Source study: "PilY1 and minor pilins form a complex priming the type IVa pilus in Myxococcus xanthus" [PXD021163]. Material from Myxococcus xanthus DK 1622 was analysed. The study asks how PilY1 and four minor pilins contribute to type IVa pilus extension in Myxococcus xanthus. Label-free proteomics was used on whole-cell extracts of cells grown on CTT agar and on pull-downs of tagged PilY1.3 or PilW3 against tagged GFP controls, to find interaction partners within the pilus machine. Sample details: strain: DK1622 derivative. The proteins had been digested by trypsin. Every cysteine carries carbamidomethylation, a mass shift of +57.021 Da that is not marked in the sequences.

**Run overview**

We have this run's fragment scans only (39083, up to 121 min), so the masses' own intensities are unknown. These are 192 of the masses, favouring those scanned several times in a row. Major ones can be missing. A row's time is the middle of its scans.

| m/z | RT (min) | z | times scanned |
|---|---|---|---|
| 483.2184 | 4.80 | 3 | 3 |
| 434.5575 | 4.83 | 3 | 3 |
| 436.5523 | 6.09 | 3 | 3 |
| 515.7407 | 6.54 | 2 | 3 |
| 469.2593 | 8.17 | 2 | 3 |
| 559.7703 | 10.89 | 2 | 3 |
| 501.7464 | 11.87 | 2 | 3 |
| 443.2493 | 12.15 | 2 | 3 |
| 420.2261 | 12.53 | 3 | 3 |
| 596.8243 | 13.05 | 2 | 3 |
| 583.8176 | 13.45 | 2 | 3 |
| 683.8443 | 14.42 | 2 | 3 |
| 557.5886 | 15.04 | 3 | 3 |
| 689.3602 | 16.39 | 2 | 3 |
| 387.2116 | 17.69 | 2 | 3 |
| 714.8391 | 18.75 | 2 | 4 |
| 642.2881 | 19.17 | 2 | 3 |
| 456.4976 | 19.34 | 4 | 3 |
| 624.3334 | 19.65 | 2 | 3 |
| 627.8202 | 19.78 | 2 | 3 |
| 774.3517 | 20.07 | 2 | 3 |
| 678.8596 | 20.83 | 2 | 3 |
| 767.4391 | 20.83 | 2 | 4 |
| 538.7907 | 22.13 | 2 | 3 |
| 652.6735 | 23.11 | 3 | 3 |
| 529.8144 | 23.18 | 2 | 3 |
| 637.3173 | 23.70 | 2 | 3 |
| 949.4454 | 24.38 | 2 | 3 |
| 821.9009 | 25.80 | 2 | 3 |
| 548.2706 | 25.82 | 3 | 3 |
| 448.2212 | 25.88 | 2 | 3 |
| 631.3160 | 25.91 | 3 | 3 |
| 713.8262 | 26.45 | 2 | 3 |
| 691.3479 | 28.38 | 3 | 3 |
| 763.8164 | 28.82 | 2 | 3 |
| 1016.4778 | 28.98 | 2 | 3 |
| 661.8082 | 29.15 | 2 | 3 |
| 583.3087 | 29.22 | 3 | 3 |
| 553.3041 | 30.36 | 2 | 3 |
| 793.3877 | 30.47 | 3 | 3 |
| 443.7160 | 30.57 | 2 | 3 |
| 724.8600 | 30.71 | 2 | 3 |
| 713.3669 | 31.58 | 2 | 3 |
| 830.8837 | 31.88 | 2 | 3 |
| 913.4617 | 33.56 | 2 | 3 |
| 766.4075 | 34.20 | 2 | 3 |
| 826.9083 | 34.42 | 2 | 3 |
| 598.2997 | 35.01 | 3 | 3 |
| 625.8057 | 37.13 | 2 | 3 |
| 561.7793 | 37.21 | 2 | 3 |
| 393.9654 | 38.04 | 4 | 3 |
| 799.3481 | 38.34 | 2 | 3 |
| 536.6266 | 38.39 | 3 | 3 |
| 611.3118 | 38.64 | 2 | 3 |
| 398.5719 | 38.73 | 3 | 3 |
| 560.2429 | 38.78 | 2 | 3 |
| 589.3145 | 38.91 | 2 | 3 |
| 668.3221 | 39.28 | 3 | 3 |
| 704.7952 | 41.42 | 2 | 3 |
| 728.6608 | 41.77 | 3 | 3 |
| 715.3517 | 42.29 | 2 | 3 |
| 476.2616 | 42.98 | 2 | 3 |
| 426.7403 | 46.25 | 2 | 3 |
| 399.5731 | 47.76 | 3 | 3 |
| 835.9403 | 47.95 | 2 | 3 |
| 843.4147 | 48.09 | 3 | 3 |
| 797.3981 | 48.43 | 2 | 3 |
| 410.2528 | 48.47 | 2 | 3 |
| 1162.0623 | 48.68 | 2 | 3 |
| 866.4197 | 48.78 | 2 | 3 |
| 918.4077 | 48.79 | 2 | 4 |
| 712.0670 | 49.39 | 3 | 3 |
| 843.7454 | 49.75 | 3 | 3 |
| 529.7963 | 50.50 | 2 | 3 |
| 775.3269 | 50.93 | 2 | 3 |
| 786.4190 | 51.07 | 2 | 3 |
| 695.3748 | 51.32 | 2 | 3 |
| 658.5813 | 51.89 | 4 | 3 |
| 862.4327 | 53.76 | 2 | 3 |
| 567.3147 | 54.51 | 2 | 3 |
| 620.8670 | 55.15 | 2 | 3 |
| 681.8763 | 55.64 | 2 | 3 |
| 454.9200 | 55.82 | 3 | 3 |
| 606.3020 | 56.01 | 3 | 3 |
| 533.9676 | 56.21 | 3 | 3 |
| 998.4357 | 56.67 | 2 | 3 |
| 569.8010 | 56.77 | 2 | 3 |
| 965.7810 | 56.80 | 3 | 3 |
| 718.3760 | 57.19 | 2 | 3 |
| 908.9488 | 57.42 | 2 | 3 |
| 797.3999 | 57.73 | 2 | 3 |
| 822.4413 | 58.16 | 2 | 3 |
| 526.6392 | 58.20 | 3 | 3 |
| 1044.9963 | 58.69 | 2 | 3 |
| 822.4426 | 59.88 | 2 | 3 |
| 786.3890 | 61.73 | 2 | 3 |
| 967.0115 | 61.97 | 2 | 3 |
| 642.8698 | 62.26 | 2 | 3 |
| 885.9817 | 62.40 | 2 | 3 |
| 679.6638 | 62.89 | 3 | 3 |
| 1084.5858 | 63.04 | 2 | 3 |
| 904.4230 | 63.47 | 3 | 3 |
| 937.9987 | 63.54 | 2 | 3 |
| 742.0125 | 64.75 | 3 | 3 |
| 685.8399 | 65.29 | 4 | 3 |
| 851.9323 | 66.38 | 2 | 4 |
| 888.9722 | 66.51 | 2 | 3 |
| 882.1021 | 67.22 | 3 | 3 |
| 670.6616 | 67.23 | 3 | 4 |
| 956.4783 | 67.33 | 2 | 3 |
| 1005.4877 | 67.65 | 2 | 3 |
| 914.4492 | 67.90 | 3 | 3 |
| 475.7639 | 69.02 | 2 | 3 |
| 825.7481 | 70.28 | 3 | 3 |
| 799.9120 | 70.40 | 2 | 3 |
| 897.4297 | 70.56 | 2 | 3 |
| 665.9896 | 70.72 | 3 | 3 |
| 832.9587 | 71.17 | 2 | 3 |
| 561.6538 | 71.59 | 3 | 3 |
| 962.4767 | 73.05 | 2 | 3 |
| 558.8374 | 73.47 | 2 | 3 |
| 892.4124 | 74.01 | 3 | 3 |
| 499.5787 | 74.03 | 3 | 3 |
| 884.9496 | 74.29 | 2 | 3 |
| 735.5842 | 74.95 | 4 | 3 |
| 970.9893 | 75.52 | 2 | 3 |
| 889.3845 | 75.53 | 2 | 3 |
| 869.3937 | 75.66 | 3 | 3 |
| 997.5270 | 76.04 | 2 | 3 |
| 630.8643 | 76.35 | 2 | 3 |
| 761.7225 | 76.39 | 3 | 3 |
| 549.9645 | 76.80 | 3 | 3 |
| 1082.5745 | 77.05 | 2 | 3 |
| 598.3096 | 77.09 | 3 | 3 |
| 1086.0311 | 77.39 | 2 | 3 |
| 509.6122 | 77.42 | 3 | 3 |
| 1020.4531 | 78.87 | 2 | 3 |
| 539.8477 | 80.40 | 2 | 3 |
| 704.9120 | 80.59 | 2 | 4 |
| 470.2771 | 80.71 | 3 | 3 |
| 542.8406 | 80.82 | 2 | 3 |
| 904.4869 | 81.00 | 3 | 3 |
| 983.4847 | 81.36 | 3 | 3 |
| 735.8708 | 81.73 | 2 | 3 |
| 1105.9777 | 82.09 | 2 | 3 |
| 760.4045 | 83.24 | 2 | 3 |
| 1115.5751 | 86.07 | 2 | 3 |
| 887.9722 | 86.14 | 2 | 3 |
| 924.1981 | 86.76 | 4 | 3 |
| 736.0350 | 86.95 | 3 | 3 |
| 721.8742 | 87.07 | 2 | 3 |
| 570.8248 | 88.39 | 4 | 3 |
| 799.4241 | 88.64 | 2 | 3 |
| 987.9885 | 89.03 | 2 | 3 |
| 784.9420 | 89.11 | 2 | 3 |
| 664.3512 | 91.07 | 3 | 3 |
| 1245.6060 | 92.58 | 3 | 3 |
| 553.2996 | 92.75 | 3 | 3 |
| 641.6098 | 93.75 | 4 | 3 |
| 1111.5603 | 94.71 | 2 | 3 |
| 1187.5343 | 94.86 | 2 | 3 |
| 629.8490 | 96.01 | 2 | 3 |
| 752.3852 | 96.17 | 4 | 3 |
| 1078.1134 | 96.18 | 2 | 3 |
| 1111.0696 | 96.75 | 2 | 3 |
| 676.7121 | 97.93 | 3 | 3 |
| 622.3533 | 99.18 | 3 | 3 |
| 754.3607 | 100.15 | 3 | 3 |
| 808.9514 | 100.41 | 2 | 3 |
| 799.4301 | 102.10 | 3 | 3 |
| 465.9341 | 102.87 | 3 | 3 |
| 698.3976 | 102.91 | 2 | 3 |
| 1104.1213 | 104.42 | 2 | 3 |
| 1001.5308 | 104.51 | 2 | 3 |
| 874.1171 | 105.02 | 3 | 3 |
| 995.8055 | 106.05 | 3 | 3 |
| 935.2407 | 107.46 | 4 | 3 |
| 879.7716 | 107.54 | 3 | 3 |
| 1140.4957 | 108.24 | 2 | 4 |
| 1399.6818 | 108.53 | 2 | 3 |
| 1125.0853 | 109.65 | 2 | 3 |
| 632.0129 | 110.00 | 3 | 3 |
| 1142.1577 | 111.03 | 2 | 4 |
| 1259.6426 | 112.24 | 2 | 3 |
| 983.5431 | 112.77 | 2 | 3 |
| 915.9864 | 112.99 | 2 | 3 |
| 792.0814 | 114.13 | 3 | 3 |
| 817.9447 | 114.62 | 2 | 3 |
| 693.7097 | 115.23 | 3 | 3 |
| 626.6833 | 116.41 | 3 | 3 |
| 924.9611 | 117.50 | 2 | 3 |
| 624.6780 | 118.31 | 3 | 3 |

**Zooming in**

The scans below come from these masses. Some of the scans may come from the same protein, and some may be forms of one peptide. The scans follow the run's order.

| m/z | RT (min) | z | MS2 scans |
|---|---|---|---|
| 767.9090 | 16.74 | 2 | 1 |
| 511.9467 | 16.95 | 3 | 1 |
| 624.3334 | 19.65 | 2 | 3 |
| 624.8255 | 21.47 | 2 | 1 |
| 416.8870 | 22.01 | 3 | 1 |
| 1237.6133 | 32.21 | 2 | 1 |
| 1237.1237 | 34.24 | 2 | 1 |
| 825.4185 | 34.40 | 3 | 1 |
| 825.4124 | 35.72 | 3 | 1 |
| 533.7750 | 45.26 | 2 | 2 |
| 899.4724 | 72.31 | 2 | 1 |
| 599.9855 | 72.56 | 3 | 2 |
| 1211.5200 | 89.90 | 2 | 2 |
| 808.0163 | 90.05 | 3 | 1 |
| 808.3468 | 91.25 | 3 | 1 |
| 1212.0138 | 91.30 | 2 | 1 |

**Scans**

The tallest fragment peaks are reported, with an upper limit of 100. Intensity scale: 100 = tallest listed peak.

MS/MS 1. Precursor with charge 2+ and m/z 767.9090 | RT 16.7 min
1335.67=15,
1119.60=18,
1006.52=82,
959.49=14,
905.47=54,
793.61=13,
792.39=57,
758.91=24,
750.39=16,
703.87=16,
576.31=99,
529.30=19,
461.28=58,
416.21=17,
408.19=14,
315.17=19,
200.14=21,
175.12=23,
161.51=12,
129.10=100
Assigned peaks:
129.10: y1-H2O
200.14: b2
315.17: b3
416.21: b4
461.28: y4
529.30: b5
576.31: y5
758.91: parent-H2O++
792.39: y7
905.47: y8
1006.52: y9
1119.60: y10
1335.67: y12
ID: AKDTLTITDN[Deamidated]RTGK
Match probability: 98%
Alternative assignments: none

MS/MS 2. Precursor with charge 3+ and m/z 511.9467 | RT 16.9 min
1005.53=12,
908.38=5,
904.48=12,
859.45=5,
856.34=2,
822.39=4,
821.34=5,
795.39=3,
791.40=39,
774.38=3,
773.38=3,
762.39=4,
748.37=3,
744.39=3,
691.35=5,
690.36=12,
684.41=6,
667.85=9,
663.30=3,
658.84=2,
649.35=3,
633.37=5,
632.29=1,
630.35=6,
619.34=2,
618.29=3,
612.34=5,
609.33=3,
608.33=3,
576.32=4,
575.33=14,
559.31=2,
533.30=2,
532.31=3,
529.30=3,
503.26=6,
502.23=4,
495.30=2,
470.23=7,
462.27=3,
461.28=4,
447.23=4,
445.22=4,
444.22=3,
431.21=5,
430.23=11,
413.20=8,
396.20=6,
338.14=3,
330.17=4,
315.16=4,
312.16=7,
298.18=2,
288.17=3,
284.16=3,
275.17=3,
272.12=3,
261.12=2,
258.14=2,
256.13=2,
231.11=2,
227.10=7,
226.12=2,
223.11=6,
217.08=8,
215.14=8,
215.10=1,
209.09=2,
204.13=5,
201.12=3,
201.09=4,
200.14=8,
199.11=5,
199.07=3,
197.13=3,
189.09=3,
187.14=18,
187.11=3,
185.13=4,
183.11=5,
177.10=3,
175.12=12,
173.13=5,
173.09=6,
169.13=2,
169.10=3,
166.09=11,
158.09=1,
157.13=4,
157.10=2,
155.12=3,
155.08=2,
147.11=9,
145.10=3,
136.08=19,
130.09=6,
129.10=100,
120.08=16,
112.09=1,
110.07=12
Compared with scan 1, the neutral mass is about 0.99 Da lighter. Recurring here: that scan's b2, b3 and b5. Moved by the same mass: that scan's y5 to 575.33, y7 to 791.40, y8 to 904.48, y9 to 1005.53.
Assigned peaks:
112.09: R-NH3 immonium
129.10: y1-H2O
130.09: y1-NH3
147.11: y1
183.11: b2-NH3
187.11: y2-NH3
200.14: b2
204.13: y2
288.17: y5++
312.16: DTL-H2O internal
315.16: b3
330.17: DTL internal
396.20: y7++
431.21: DTLT internal
529.30: b5
575.33: y5
612.34: b6-H2O
630.35: b6
658.84: y12-H2O++
667.85: y12++
690.36: y6
774.38: y7-NH3
791.40: y7
904.48: y8
1005.53: y9
ID: AKDTLTITDNRTGK
Match probability: 99%
Alternative assignments: none

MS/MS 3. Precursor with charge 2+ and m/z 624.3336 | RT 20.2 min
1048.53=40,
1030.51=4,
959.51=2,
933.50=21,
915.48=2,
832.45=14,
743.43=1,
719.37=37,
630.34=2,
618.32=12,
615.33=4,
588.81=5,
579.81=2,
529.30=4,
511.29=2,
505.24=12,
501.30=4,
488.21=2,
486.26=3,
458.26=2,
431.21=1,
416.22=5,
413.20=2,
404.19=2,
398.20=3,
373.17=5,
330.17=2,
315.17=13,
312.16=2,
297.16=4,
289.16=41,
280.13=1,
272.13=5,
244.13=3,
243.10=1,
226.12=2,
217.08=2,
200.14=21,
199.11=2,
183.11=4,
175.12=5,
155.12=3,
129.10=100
Against scan 2, the neutral mass is about 286.17 Da lighter. The peaks in common include that scan's b2, b3, b5 and b6. Moved by the same mass: scan 2's y5 to 289.16 (y2 here), y6 to 404.19 (y3 here), y7 to 505.24 (y4 here), y8 to 618.32 (y5 here), y9 to 719.37 (y6 here).
Assigned peaks:
175.12: y1
183.11: b2-NH3
200.14: b2
217.08: DT internal
244.13: KD internal
289.16: y2
297.16: b3-H2O
312.16: DTL-H2O internal
315.17: b3
330.17: DTL internal
398.20: b4-H2O
404.19: y3
416.22: b4
431.21: DTLT internal
458.26: KDTL internal
488.21: y4-NH3
501.30: a5
505.24: y4
511.29: b5-H2O
529.30: b5
579.81: y10-H2O++
588.81: y10++
615.33: parent-H2O++
618.32: y5
630.34: b6
719.37: y6
743.43: b7
832.45: y7
915.48: y8-H2O
933.50: y8
959.51: b9
1030.51: y9-H2O
1048.53: y9
ID: AKDTLTITDNR
Match probability: 99%
Alternative assignments: none

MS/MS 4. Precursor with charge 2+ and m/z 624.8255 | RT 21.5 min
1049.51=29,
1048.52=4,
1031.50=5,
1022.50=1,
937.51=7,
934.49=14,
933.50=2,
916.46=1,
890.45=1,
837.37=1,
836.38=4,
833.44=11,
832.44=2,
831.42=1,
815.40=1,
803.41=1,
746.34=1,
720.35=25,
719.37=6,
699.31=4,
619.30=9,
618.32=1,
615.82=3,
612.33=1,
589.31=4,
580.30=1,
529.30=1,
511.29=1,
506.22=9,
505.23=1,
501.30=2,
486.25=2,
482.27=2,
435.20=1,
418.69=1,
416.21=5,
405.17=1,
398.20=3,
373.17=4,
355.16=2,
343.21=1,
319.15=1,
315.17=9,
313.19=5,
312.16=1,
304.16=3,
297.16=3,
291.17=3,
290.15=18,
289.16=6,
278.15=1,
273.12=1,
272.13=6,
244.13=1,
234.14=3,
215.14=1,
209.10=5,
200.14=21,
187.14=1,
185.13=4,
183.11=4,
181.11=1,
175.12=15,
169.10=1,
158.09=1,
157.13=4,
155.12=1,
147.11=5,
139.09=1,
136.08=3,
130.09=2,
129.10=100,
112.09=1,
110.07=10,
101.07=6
Against scan 3, this peptide measures about 0.98 Da heavier. The peaks in common include that scan's b2, b3, b4, b5 and y1. Shifted by that mass: scan 3's y2 to 290.15, y3 to 405.17, y4 to 506.22, y5 to 619.30, y6 to 720.35.
Assigned peaks:
112.09: R-NH3 immonium
158.09: y1-NH3
175.12: y1
183.11: b2-NH3
187.14: TL-CO internal
200.14: b2
215.14: TL internal
244.13: KD internal
273.12: y2-NH3
290.15: y2
297.16: b3-H2O
315.17: b3
398.20: b4-H2O
405.17: y3
416.21: b4
501.30: a5
506.22: y4
511.29: b5-H2O
529.30: b5
580.30: y10-H2O++
589.31: y10++
615.82: parent-H2O++
619.30: y5
720.35: y6
833.44: y7
934.49: y8
1031.50: y9-H2O
1049.51: y9
ID: AKDTLTITDN[Deamidated]R
Match probability: 99%
Alternative assignments: none

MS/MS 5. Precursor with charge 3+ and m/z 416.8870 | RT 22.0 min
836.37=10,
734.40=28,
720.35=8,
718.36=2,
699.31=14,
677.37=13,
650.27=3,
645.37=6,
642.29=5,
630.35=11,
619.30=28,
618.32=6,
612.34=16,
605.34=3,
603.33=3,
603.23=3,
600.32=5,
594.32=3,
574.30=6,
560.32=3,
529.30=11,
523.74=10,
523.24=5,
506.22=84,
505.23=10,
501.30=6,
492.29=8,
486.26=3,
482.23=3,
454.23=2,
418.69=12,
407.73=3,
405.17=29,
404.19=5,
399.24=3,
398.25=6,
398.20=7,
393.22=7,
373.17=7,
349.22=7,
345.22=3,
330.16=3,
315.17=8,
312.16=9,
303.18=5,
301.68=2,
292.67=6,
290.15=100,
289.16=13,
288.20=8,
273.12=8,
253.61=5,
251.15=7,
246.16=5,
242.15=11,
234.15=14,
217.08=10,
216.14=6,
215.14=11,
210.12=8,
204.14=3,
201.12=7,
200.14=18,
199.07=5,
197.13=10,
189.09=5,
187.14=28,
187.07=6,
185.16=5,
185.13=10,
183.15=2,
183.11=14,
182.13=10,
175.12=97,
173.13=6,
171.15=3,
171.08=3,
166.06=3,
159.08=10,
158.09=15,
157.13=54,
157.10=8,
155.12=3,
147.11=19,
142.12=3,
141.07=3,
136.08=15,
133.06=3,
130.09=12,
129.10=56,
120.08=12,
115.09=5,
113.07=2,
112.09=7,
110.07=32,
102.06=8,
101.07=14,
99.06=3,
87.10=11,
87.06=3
The same neutral mass as scan 4, in a different charge state. Shared peaks include that scan's b3, b5, y1, y2, y3, y4, y5 and y6.
Assigned peaks:
112.09: R-NH3 immonium
158.09: y1-NH3
175.12: y1
182.13: b2-H2O
183.11: b2-NH3
200.14: b2
253.61: y4++
273.12: y2-NH3
290.15: y2
312.16: DTL-H2O internal
315.17: b3
330.16: DTL internal
398.20: b4-H2O
405.17: y3
501.30: a5
506.22: y4
529.30: b5
612.34: b6-H2O
619.30: y5
630.35: b6
720.35: y6
ID: AKDTLTITDN[Deamidated]R
Match probability: 98%
Alternative assignments: none

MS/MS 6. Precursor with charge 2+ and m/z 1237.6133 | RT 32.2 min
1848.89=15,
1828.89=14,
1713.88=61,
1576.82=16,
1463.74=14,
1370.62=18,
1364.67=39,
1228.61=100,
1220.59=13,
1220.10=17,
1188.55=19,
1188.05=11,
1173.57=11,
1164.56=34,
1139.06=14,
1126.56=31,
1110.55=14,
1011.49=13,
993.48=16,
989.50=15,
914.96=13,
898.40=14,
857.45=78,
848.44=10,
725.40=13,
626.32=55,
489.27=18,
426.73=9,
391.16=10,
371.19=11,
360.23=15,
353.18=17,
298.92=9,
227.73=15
Assigned peaks:
353.18: LEQ-H2O internal
360.23: y3
371.19: LEQ internal
489.27: y4
626.32: y5
725.40: y6
848.44: y14-H2O++
857.45: y14++
898.40: b7
989.50: y8
993.48: b16++
1011.49: b8
1110.55: b9
1126.56: y9
1164.56: b19++
1228.61: parent-H2O++
1364.67: y11
1463.74: y12
1576.82: y13
1713.88: y14
1848.89: b15
ID: ELEQFNHLVTHHTYVHENVK
Match probability: 95%
Alternative assignments: ELQEFNHLVTHHTYVHENVK 5%

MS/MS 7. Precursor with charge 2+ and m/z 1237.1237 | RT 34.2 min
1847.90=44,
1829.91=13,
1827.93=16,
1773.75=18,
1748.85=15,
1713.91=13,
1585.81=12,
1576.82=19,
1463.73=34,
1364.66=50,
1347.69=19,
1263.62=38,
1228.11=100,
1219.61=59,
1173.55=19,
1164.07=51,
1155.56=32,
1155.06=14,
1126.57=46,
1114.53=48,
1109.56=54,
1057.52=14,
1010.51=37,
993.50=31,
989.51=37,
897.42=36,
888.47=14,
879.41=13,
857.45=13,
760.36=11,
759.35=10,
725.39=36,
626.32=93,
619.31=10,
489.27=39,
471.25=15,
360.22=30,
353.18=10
Assigned peaks:
353.18: b3-H2O
360.22: y3
471.25: y4-H2O
489.27: y4
626.32: y5
725.39: y6
760.36: b6
857.45: y14++
879.41: b7-H2O
888.47: y7
897.42: b7
989.51: y8
993.50: b8-NH3
1010.51: b8
1057.52: b17++
1109.56: b9
1114.53: b18++
1126.57: y9
1155.06: b19-H2O++
1155.56: b19-NH3++
1164.07: b19++
1228.11: parent-H2O++
1263.62: y10
1347.69: b11
1364.66: y11
1463.73: y12
1576.82: y13
1585.81: b13
1713.91: y14
1748.85: b14
1827.93: y15
1829.91: b15-H2O
1847.90: b15
ID: ELQQFNHLVTHHTYVHENVK
Match probability: 99%
Alternative assignments: none

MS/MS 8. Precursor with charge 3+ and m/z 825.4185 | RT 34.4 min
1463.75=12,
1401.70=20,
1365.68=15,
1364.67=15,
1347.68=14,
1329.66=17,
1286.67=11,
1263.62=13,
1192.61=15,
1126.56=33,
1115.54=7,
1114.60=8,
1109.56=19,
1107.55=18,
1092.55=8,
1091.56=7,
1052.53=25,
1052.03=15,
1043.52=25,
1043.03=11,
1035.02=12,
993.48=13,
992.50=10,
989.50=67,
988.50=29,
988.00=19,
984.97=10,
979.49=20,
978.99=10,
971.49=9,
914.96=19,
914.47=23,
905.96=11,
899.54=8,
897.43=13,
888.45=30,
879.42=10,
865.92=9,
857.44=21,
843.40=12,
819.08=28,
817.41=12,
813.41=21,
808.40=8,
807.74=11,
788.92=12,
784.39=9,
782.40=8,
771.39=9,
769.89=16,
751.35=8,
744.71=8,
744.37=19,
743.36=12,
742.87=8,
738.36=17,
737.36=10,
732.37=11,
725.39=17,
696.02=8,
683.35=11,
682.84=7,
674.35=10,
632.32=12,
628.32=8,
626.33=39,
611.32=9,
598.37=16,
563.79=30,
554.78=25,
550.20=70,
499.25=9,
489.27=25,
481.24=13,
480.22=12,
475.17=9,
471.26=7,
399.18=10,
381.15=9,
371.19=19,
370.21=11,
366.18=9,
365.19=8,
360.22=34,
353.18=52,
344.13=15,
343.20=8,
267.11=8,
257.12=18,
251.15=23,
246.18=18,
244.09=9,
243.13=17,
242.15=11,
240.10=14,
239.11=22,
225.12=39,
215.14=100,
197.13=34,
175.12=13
Assigned peaks:
215.14: a2
225.12: b2-H2O
239.11: TH internal
242.15: LQ internal
243.13: b2
244.09: EN internal
246.18: y2
251.15: HL internal
257.12: QQ internal
267.11: HE internal
343.20: a3
353.18: b3-H2O
360.22: y3
365.19: NHL internal
366.18: VHE internal
370.21: LQQ internal
371.19: b3
381.15: HEN internal
399.18: FNH internal
471.26: y4-H2O
480.22: VHEN internal
481.24: b4-H2O
489.27: y4
499.25: b4
554.78: y9-H2O++
563.79: y9++
626.33: y5
628.32: b5-H2O
632.32: y10++
674.35: b11++
682.84: y11++
683.35: y11++ iso1
725.39: y6
732.37: y12++
742.87: b12++
784.39: b13-H2O++
788.92: y13++
819.08: parent-H2O+++
857.44: y14++
865.92: b14-H2O++
879.42: b7-H2O
888.45: y7
897.43: b7
905.96: y15-NH3++
914.47: y15++
971.49: y8-H2O
978.99: y16-H2O++
979.49: y16-NH3++
988.00: y16++
988.50: y16++ iso1
989.50: y8
992.50: b8-H2O
993.48: b8-NH3
1043.03: y17-H2O++
1043.52: y17-NH3++
1052.03: y17++
1052.53: y17++ iso1
1091.56: b9-H2O
1092.55: b9-NH3
1107.55: y18-NH3++
1109.56: b9
1126.56: y9
1192.61: b10-H2O
1263.62: y10
1329.66: b11-H2O
1347.68: b11
1364.67: y11
1365.68: y11 iso1
1463.75: y12
ID: ELQQFNHLVTHHTYVHENVK at M+1
Match probability: 90%
Alternative assignments: none

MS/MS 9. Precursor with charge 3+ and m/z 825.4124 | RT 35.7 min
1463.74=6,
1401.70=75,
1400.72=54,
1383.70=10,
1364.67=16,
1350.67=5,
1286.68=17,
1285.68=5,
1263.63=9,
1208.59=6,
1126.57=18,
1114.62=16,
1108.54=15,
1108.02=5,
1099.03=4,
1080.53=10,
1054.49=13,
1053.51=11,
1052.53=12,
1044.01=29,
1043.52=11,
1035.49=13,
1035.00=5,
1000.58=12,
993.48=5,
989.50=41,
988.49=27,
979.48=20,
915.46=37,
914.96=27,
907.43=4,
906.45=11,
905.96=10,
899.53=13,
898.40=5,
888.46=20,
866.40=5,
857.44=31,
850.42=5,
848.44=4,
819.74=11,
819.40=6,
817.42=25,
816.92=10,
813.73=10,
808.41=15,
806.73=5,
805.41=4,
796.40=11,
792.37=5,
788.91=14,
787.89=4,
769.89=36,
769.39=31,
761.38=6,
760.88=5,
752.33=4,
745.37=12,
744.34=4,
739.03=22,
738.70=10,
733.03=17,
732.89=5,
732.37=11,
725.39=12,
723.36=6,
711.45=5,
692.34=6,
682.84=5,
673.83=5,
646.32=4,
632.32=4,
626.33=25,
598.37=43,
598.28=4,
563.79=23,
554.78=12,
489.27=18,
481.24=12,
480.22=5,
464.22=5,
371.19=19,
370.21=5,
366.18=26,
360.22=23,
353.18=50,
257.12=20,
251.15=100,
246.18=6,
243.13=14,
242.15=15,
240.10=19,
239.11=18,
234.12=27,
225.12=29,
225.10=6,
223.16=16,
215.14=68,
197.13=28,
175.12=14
Assigned peaks:
215.14: a2
225.12: b2-H2O
243.13: b2
246.18: y2
353.18: LEQ-H2O internal
360.22: y3
366.18: VHE internal
371.19: LEQ internal
480.22: VHEN internal
489.27: y4
554.78: y9-H2O++
563.79: y9++
626.33: y5
632.32: y10++
673.83: y11-H2O++
682.84: y11++
723.36: y12-H2O++
725.39: y6
732.37: y12++
788.91: y13++
819.40: parent-H2O+++
819.74: parent-NH3+++
848.44: y14-H2O++
857.44: y14++
888.46: y7
898.40: b7
905.96: y15-NH3++
979.48: y16-NH3++
989.50: y8
993.48: b16++
1043.52: y17-NH3++
1108.02: y18-NH3++
1108.54: y9-H2O
1126.57: y9
1263.63: y10
1364.67: y11
1463.74: y12
ID: ELEQFNHLVTHHTYVHENVK
Match probability: 40%
Alternative assignments: ELQQFNHLVTHHTYVHENVK at M+1 40%; ELQEFNHLVTHHTYVHENVK 15%

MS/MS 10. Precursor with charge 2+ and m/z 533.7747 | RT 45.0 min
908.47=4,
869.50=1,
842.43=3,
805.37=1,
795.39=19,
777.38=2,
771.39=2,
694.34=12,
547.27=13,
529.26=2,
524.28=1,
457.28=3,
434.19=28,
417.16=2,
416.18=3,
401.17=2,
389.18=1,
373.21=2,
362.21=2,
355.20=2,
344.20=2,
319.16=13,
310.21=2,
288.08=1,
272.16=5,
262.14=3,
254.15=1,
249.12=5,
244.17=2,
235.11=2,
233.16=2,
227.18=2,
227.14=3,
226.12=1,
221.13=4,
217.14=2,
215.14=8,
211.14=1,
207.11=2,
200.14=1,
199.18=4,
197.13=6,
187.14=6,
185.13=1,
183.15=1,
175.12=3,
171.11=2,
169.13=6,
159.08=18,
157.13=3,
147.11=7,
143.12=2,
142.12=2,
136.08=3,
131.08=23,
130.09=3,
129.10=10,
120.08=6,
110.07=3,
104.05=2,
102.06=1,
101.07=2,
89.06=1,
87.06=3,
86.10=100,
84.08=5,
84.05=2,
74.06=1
Assigned peaks:
74.06: T immonium
84.08: K-NH3 immonium
86.10: L/I immonium
120.08: F immonium
129.10: y1-H2O
130.09: y1-NH3
131.08: a2
147.11: y1
157.13: AI-CO internal
159.08: b2
185.13: AI internal
187.14: IT-CO internal
197.13: IT-H2O internal
215.14: IT internal
221.13: TF-CO internal
244.17: a3
249.12: TF internal
254.15: b3-H2O
262.14: y2
272.16: b3
288.08: DGD internal
319.16: y3
344.20: ITF-H2O internal
355.20: b4-H2O
362.21: ITF internal
373.21: b4
401.17: IDGD internal
416.18: y4-H2O
417.16: y4-NH3
434.19: y4
529.26: y5-H2O
547.27: y5
694.34: y6
777.38: y7-H2O
795.39: y7
908.47: y8
ID: SAITFIDGDK
Match probability: 99%
Alternative assignments: none

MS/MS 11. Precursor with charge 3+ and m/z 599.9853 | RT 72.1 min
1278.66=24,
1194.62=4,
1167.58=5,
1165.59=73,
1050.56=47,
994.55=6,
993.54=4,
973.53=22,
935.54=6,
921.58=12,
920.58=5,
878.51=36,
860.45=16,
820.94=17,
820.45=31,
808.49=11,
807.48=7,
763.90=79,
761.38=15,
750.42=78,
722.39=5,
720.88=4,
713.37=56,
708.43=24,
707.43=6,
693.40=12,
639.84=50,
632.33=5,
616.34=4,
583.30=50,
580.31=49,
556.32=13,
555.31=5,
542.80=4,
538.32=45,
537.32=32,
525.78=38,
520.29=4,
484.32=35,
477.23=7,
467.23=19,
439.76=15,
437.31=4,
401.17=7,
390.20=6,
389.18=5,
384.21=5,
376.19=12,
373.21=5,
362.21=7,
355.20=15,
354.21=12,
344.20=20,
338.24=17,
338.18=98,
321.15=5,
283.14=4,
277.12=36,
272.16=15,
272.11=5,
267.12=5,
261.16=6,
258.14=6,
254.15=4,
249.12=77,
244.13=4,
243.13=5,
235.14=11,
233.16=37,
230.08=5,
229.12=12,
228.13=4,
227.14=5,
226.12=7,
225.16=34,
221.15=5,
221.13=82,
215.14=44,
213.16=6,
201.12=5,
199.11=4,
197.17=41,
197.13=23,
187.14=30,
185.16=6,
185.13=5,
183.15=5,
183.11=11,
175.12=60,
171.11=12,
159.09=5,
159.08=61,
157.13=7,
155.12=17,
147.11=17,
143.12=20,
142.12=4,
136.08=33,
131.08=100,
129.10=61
Relative to scan 10, this peptide measures about 731.40 Da heavier. The peaks in common include scan 10's b2, b3 and b4. Moved by the same mass: that scan's y1 to 878.51 (y7 here), y2 to 993.54 (y8 here), y3 to 1050.56 (y9 here), y4 to 1165.59 (y10 here), y5 to 1278.66 (y11 here).
Assigned peaks:
131.08: a2
136.08: Y immonium
143.12: GI-CO internal
157.13: AI-CO internal
159.08: b2
171.11: GI internal
175.12: y1
185.13: AI internal
187.14: IT-CO internal
197.13: IT-H2O internal
201.12: ID-CO internal
215.14: IT internal
221.13: TF-CO internal
229.12: ID internal
233.16: FI-CO internal
243.13: LE internal
244.13: DK internal
249.12: TF internal
254.15: b3-H2O
261.16: FI internal
272.16: b3
321.15: y2-NH3
338.18: y2
344.20: ITF-H2O internal
355.20: b4-H2O
362.21: ITF internal
373.21: b4
376.19: FID internal
401.17: IDGD internal
439.76: y7++
467.23: y3
477.23: TFID internal
525.78: y9++
580.31: y4
583.30: y10++
639.84: y11++
693.40: y5
713.37: y12++
750.42: y6
763.90: y13++
878.51: y7
993.54: y8
1050.56: y9
1165.59: y10
1278.66: y11
ID: SAITFIDGDKGILEYR
Match probability: 99%
Alternative assignments: none

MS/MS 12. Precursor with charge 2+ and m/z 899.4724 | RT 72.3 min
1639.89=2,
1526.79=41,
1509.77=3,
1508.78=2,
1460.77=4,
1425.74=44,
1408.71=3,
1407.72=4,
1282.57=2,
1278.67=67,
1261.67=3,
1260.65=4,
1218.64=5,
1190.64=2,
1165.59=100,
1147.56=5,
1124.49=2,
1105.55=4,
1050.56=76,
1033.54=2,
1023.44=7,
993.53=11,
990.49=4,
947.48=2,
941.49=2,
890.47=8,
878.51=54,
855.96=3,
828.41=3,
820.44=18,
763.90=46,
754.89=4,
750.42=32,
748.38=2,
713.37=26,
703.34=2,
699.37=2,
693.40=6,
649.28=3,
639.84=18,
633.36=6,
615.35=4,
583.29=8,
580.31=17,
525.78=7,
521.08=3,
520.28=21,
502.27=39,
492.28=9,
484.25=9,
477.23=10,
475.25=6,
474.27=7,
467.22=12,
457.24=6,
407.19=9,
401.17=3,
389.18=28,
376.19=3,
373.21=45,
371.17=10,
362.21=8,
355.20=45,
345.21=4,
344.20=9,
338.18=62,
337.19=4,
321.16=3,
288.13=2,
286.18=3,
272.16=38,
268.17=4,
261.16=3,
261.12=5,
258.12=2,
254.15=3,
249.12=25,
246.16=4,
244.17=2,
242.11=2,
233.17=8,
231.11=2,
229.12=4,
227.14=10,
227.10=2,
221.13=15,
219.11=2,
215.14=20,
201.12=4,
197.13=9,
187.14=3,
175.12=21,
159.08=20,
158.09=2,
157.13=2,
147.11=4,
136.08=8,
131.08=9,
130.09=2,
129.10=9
The same neutral mass as scan 11, at another charge and at about the same time. The peaks in common include that scan's y9, y9++, y10, y10++, y11, y11++, y12++ and y13++.
Assigned peaks:
131.08: a2
136.08: Y immonium
158.09: y1-NH3
159.08: b2
175.12: y1
187.14: IT-CO internal
197.13: IT-H2O internal
201.12: ID-CO internal
215.14: IT internal
221.13: TF-CO internal
229.12: ID internal
231.11: TF-H2O internal
233.17: FI-CO internal
244.17: a3
249.12: TF internal
254.15: b3-H2O
261.16: FI internal
268.17: AIT-H2O internal
272.16: b3
286.18: AIT internal
321.16: y2-NH3
338.18: y2
344.20: ITF-H2O internal
345.21: a4
355.20: b4-H2O
362.21: ITF internal
373.21: b4
376.19: FID internal
401.17: IDGD internal
467.22: y3
477.23: TFID internal
492.28: a5
502.27: b5-H2O
520.28: b5
525.78: y9++
580.31: y4
583.29: y10++
615.35: b6-H2O
633.36: b6
639.84: y11++
693.40: y5
713.37: y12++
748.38: b7
750.42: y6
754.89: y13-H2O++
763.90: y13++
820.44: y14++
855.96: y15++
878.51: y7
890.47: parent-H2O++
993.53: y8
1033.54: y9-NH3
1050.56: y9
1105.55: b11
1165.59: y10
1190.64: a12
1218.64: b12
1260.65: y11-H2O
1278.67: y11
1407.72: y12-H2O
1408.71: y12-NH3
1425.74: y12
1460.77: b14
1508.78: y13-H2O
1509.77: y13-H2O iso1
1526.79: y13
ID: SAITFIDGDKGILEYR
Match probability: 99%
Alternative assignments: none

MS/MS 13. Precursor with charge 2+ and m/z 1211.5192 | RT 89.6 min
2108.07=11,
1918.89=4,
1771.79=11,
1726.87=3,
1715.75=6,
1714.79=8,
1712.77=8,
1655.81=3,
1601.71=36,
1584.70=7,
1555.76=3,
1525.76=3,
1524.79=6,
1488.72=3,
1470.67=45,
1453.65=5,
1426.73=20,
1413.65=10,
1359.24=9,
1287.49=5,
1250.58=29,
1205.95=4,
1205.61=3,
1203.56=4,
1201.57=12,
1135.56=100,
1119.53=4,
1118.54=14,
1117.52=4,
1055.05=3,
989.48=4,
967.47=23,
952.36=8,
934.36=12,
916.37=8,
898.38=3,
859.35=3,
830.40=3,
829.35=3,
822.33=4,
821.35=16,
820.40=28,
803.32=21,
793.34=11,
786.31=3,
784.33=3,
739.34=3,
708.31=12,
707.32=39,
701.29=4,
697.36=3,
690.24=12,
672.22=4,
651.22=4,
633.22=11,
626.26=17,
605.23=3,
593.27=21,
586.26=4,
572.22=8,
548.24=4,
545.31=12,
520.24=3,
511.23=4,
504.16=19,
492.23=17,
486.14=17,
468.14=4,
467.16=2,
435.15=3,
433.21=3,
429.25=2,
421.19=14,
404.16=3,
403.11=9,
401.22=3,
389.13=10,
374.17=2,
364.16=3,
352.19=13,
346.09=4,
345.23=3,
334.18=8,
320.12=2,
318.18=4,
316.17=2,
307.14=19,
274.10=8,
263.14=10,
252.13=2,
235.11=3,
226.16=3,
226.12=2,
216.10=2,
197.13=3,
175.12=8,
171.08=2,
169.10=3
Assigned peaks:
169.10: PA internal
216.10: NT internal
274.10: b3
307.14: y2
316.17: PAF internal
318.18: FGL internal
320.12: DFG internal
346.09: DDD internal
389.13: b4
403.11: GDDD internal
404.16: y3-NH3
421.19: y3
429.25: PAFL internal
433.21: DFGL internal
435.15: DDFG internal
467.16: MGYD internal
486.14: b5-H2O
492.23: y4
504.16: b5
593.27: y5
633.22: b6-H2O
651.22: b6
690.24: b7-H2O
707.32: y6
793.34: a8
803.32: b8-H2O
820.40: y7
821.35: b8
934.36: b9-H2O
952.36: b9
967.47: y8
1117.52: y10-H2O
1118.54: y10-NH3
1135.56: y10
1250.58: y11
1287.49: b12
1413.65: y12
1453.65: y13-NH3
1470.67: y13
1584.70: y14-NH3
1601.71: y14
1714.79: y15
1715.75: b16
1771.79: y16
1918.89: y17
ID: TGDDDFGLMGYDPAFLNTANCK
Match probability: 99%
Alternative assignments: none

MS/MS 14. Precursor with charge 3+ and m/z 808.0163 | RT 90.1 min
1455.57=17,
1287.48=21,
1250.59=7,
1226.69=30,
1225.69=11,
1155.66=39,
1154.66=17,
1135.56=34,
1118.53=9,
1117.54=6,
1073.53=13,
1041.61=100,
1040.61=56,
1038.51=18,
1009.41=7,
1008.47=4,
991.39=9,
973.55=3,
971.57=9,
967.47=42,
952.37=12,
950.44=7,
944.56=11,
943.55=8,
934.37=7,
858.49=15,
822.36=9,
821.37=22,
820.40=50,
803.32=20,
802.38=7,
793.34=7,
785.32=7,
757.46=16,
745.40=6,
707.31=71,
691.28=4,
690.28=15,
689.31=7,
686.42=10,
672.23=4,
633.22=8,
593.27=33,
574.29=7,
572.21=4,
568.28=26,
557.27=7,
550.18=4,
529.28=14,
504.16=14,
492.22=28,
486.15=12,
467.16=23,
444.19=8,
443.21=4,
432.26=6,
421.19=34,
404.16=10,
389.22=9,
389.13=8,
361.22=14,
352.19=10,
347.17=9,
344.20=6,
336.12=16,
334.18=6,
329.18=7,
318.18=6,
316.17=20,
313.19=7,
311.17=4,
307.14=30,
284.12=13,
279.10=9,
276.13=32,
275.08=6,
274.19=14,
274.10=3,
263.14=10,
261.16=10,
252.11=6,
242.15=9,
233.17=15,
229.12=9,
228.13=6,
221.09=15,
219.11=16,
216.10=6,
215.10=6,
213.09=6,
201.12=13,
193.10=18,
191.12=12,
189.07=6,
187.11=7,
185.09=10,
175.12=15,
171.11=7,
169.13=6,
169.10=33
Same neutral mass as scan 13, in a different charge state and at about the same time. Recurring here: that scan's y3, y4, y5, y6, y7, y8, y10 and y11.
Assigned peaks:
274.10: b3
284.12: DPA internal
307.14: y2
311.17: LNT-H2O internal
316.17: PAF internal
318.18: FGL internal
329.18: LNT internal
336.12: GYD internal
389.13: b4
404.16: y3-NH3
421.19: y3
467.16: MGYD internal
486.15: b5-H2O
492.22: y4
504.16: b5
568.28: y10++
593.27: y5
633.22: b6-H2O
689.31: y6-H2O
690.28: y6-NH3
707.31: y6
802.38: y7-H2O
803.32: b8-H2O
820.40: y7
934.37: b9-H2O
950.44: y8-NH3
952.37: b9
967.47: y8
991.39: b10-H2O
1038.51: y9
1117.54: y10-H2O
1118.53: y10-NH3
1135.56: y10
1250.59: y11
1287.48: b12
1455.57: b14
ID: TGDDDFGLMGYDPAFLNTANCK
Match probability: 99%
Alternative assignments: none

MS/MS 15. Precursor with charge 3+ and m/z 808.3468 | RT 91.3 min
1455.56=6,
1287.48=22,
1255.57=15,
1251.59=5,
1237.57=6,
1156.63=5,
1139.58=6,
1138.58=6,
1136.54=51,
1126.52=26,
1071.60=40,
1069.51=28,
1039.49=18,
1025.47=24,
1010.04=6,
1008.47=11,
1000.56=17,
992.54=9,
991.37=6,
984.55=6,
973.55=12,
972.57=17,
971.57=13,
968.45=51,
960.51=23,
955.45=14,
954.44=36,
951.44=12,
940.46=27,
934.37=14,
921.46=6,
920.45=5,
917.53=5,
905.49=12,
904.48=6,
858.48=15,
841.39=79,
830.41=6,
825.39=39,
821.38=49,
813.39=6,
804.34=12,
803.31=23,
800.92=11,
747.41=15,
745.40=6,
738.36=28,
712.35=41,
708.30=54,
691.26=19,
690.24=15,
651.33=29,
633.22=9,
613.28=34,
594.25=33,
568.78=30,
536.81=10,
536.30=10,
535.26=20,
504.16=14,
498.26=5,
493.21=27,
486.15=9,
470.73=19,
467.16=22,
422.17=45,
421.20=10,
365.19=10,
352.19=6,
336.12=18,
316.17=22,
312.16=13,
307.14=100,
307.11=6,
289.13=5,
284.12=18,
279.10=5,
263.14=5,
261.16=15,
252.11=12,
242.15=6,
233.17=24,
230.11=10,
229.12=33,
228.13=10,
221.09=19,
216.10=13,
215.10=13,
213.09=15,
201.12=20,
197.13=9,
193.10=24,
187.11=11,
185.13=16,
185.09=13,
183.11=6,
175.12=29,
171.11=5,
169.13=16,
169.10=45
Relative to scan 14, this peptide measures about 0.99 Da heavier. The peaks in common include scan 14's b5, b12, b14 and y2. Shifted by that mass: that scan's y3 to 422.17, y4 to 493.21, y5 to 594.25, y6 to 708.30, y7 to 821.38.
Assigned peaks:
284.12: DPA internal
289.13: y2-H2O
307.14: y2
316.17: PAF internal
336.12: GYD internal
422.17: y3
467.16: MGYD internal
486.15: b5-H2O
493.21: y4
504.16: b5
568.78: y10++
594.25: y5
633.22: b6-H2O
690.24: b7-H2O
691.26: y6-NH3
708.30: y6
803.31: b8-H2O
804.34: y7-NH3
821.38: y7
934.37: b9-H2O
951.44: y8-NH3
968.45: y8
991.37: b10-H2O
1039.49: y9
1136.54: y10
1251.59: y11
1287.48: b12
1455.56: b14
ID: TGDDDFGLMGYDPAFLNTAN[Deamidated]CK
Match probability: 99%
Alternative assignments: none

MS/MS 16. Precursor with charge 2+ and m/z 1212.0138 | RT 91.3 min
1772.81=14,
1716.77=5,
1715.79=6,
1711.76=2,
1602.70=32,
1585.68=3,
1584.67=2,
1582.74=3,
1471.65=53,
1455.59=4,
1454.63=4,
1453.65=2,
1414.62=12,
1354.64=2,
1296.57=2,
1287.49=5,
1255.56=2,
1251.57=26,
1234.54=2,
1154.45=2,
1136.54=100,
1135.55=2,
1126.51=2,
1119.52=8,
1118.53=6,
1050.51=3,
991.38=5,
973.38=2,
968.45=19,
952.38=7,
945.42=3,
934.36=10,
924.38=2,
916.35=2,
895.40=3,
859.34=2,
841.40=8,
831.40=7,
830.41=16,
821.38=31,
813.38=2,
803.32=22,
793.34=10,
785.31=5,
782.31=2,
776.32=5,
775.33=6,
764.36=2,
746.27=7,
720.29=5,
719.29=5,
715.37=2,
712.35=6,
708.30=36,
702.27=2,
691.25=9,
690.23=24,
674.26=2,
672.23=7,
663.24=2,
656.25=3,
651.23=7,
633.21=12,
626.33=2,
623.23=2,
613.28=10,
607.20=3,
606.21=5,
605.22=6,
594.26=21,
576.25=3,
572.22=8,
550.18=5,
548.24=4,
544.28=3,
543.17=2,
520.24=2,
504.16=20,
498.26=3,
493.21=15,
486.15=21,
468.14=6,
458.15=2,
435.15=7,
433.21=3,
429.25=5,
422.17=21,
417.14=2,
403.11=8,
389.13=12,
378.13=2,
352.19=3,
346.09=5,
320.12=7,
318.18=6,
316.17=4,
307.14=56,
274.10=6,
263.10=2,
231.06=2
Same neutral mass as scan 15, at another charge and at about the same time. Shared peaks include that scan's y3, y4, y5, y6, y7, y8, y10 and y11.
Assigned peaks:
231.06: DD internal
263.10: DF internal
274.10: b3
307.14: y2
316.17: PAF internal
318.18: FGL internal
320.12: DFG internal
346.09: DDD internal
378.13: DDF internal
389.13: b4
403.11: GDDD internal
422.17: y3
429.25: PAFL internal
433.21: DFGL internal
435.15: DDFG internal
486.15: b5-H2O
493.21: y4
504.16: b5
576.25: y5-H2O
594.26: y5
623.23: a6
633.21: b6-H2O
651.23: b6
690.23: b7-H2O
708.30: y6
793.34: y14-NH3++
803.32: b8-H2O
821.38: y7
924.38: a9
934.36: b9-H2O
952.38: b9
968.45: y8
991.38: b10-H2O
1118.53: y10-H2O
1119.52: y10-NH3
1136.54: y10
1154.45: b11-H2O
1234.54: y11-NH3
1251.57: y11
1287.49: b12
1414.62: y12
1453.65: y13-H2O
1454.63: y13-NH3
1455.59: b14
1471.65: y13
1584.67: y14-H2O
1585.68: y14-NH3
1602.70: y14
1715.79: y15
1772.81: y16
ID: TGDDDFGLMGYDPAFLNTAN[Deamidated]CK
Match probability: 99%
Alternative assignments: none

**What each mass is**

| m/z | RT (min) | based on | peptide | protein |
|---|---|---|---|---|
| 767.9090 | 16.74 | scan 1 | AKDTLTITDN[Deamidated]RTGK | gltA |
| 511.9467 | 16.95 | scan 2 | AKDTLTITDNRTGK | gltA |
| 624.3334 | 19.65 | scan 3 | AKDTLTITDNR | gltA |
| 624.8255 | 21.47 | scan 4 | AKDTLTITDN[Deamidated]R | gltA |
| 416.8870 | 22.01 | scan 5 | AKDTLTITDN[Deamidated]R | gltA |
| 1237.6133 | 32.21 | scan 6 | ELEQFNHLVTHHTYVHENVK | gltA (or a close relative) |
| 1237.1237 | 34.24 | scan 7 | ELQQFNHLVTHHTYVHENVK | gltA |
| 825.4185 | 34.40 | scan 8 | ELQQFNHLVTHHTYVHENVK at M+1 | gltA |
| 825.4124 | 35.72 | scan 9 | ELEQFNHLVTHHTYVHENVK (only a guess) | gltA (or a close relative), if the peptide is right |
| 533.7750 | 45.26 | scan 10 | SAITFIDGDK | gltA |
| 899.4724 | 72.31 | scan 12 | SAITFIDGDKGILEYR | gltA |
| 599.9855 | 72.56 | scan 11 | SAITFIDGDKGILEYR | gltA |
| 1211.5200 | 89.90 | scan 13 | TGDDDFGLMGYDPAFLNTANCK | gltA |
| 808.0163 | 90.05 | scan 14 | TGDDDFGLMGYDPAFLNTANCK | gltA |
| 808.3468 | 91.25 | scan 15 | TGDDDFGLMGYDPAFLNTAN[Deamidated]CK | gltA |
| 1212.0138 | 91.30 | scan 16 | TGDDDFGLMGYDPAFLNTAN[Deamidated]CK | gltA |

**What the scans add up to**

- Scans 1, 2, 3, 4, 5, 6, 7, 8, 10, 11, 12, 13, 14, 15 and 16: 7 peptides of Citrate synthase (gltA, Q1D6L0). These scans cover residues 2-15, 36-73 and 103-122 of its 433 residues. 1 of the peptides could also come from a close relative. Scan 9 may belong here too.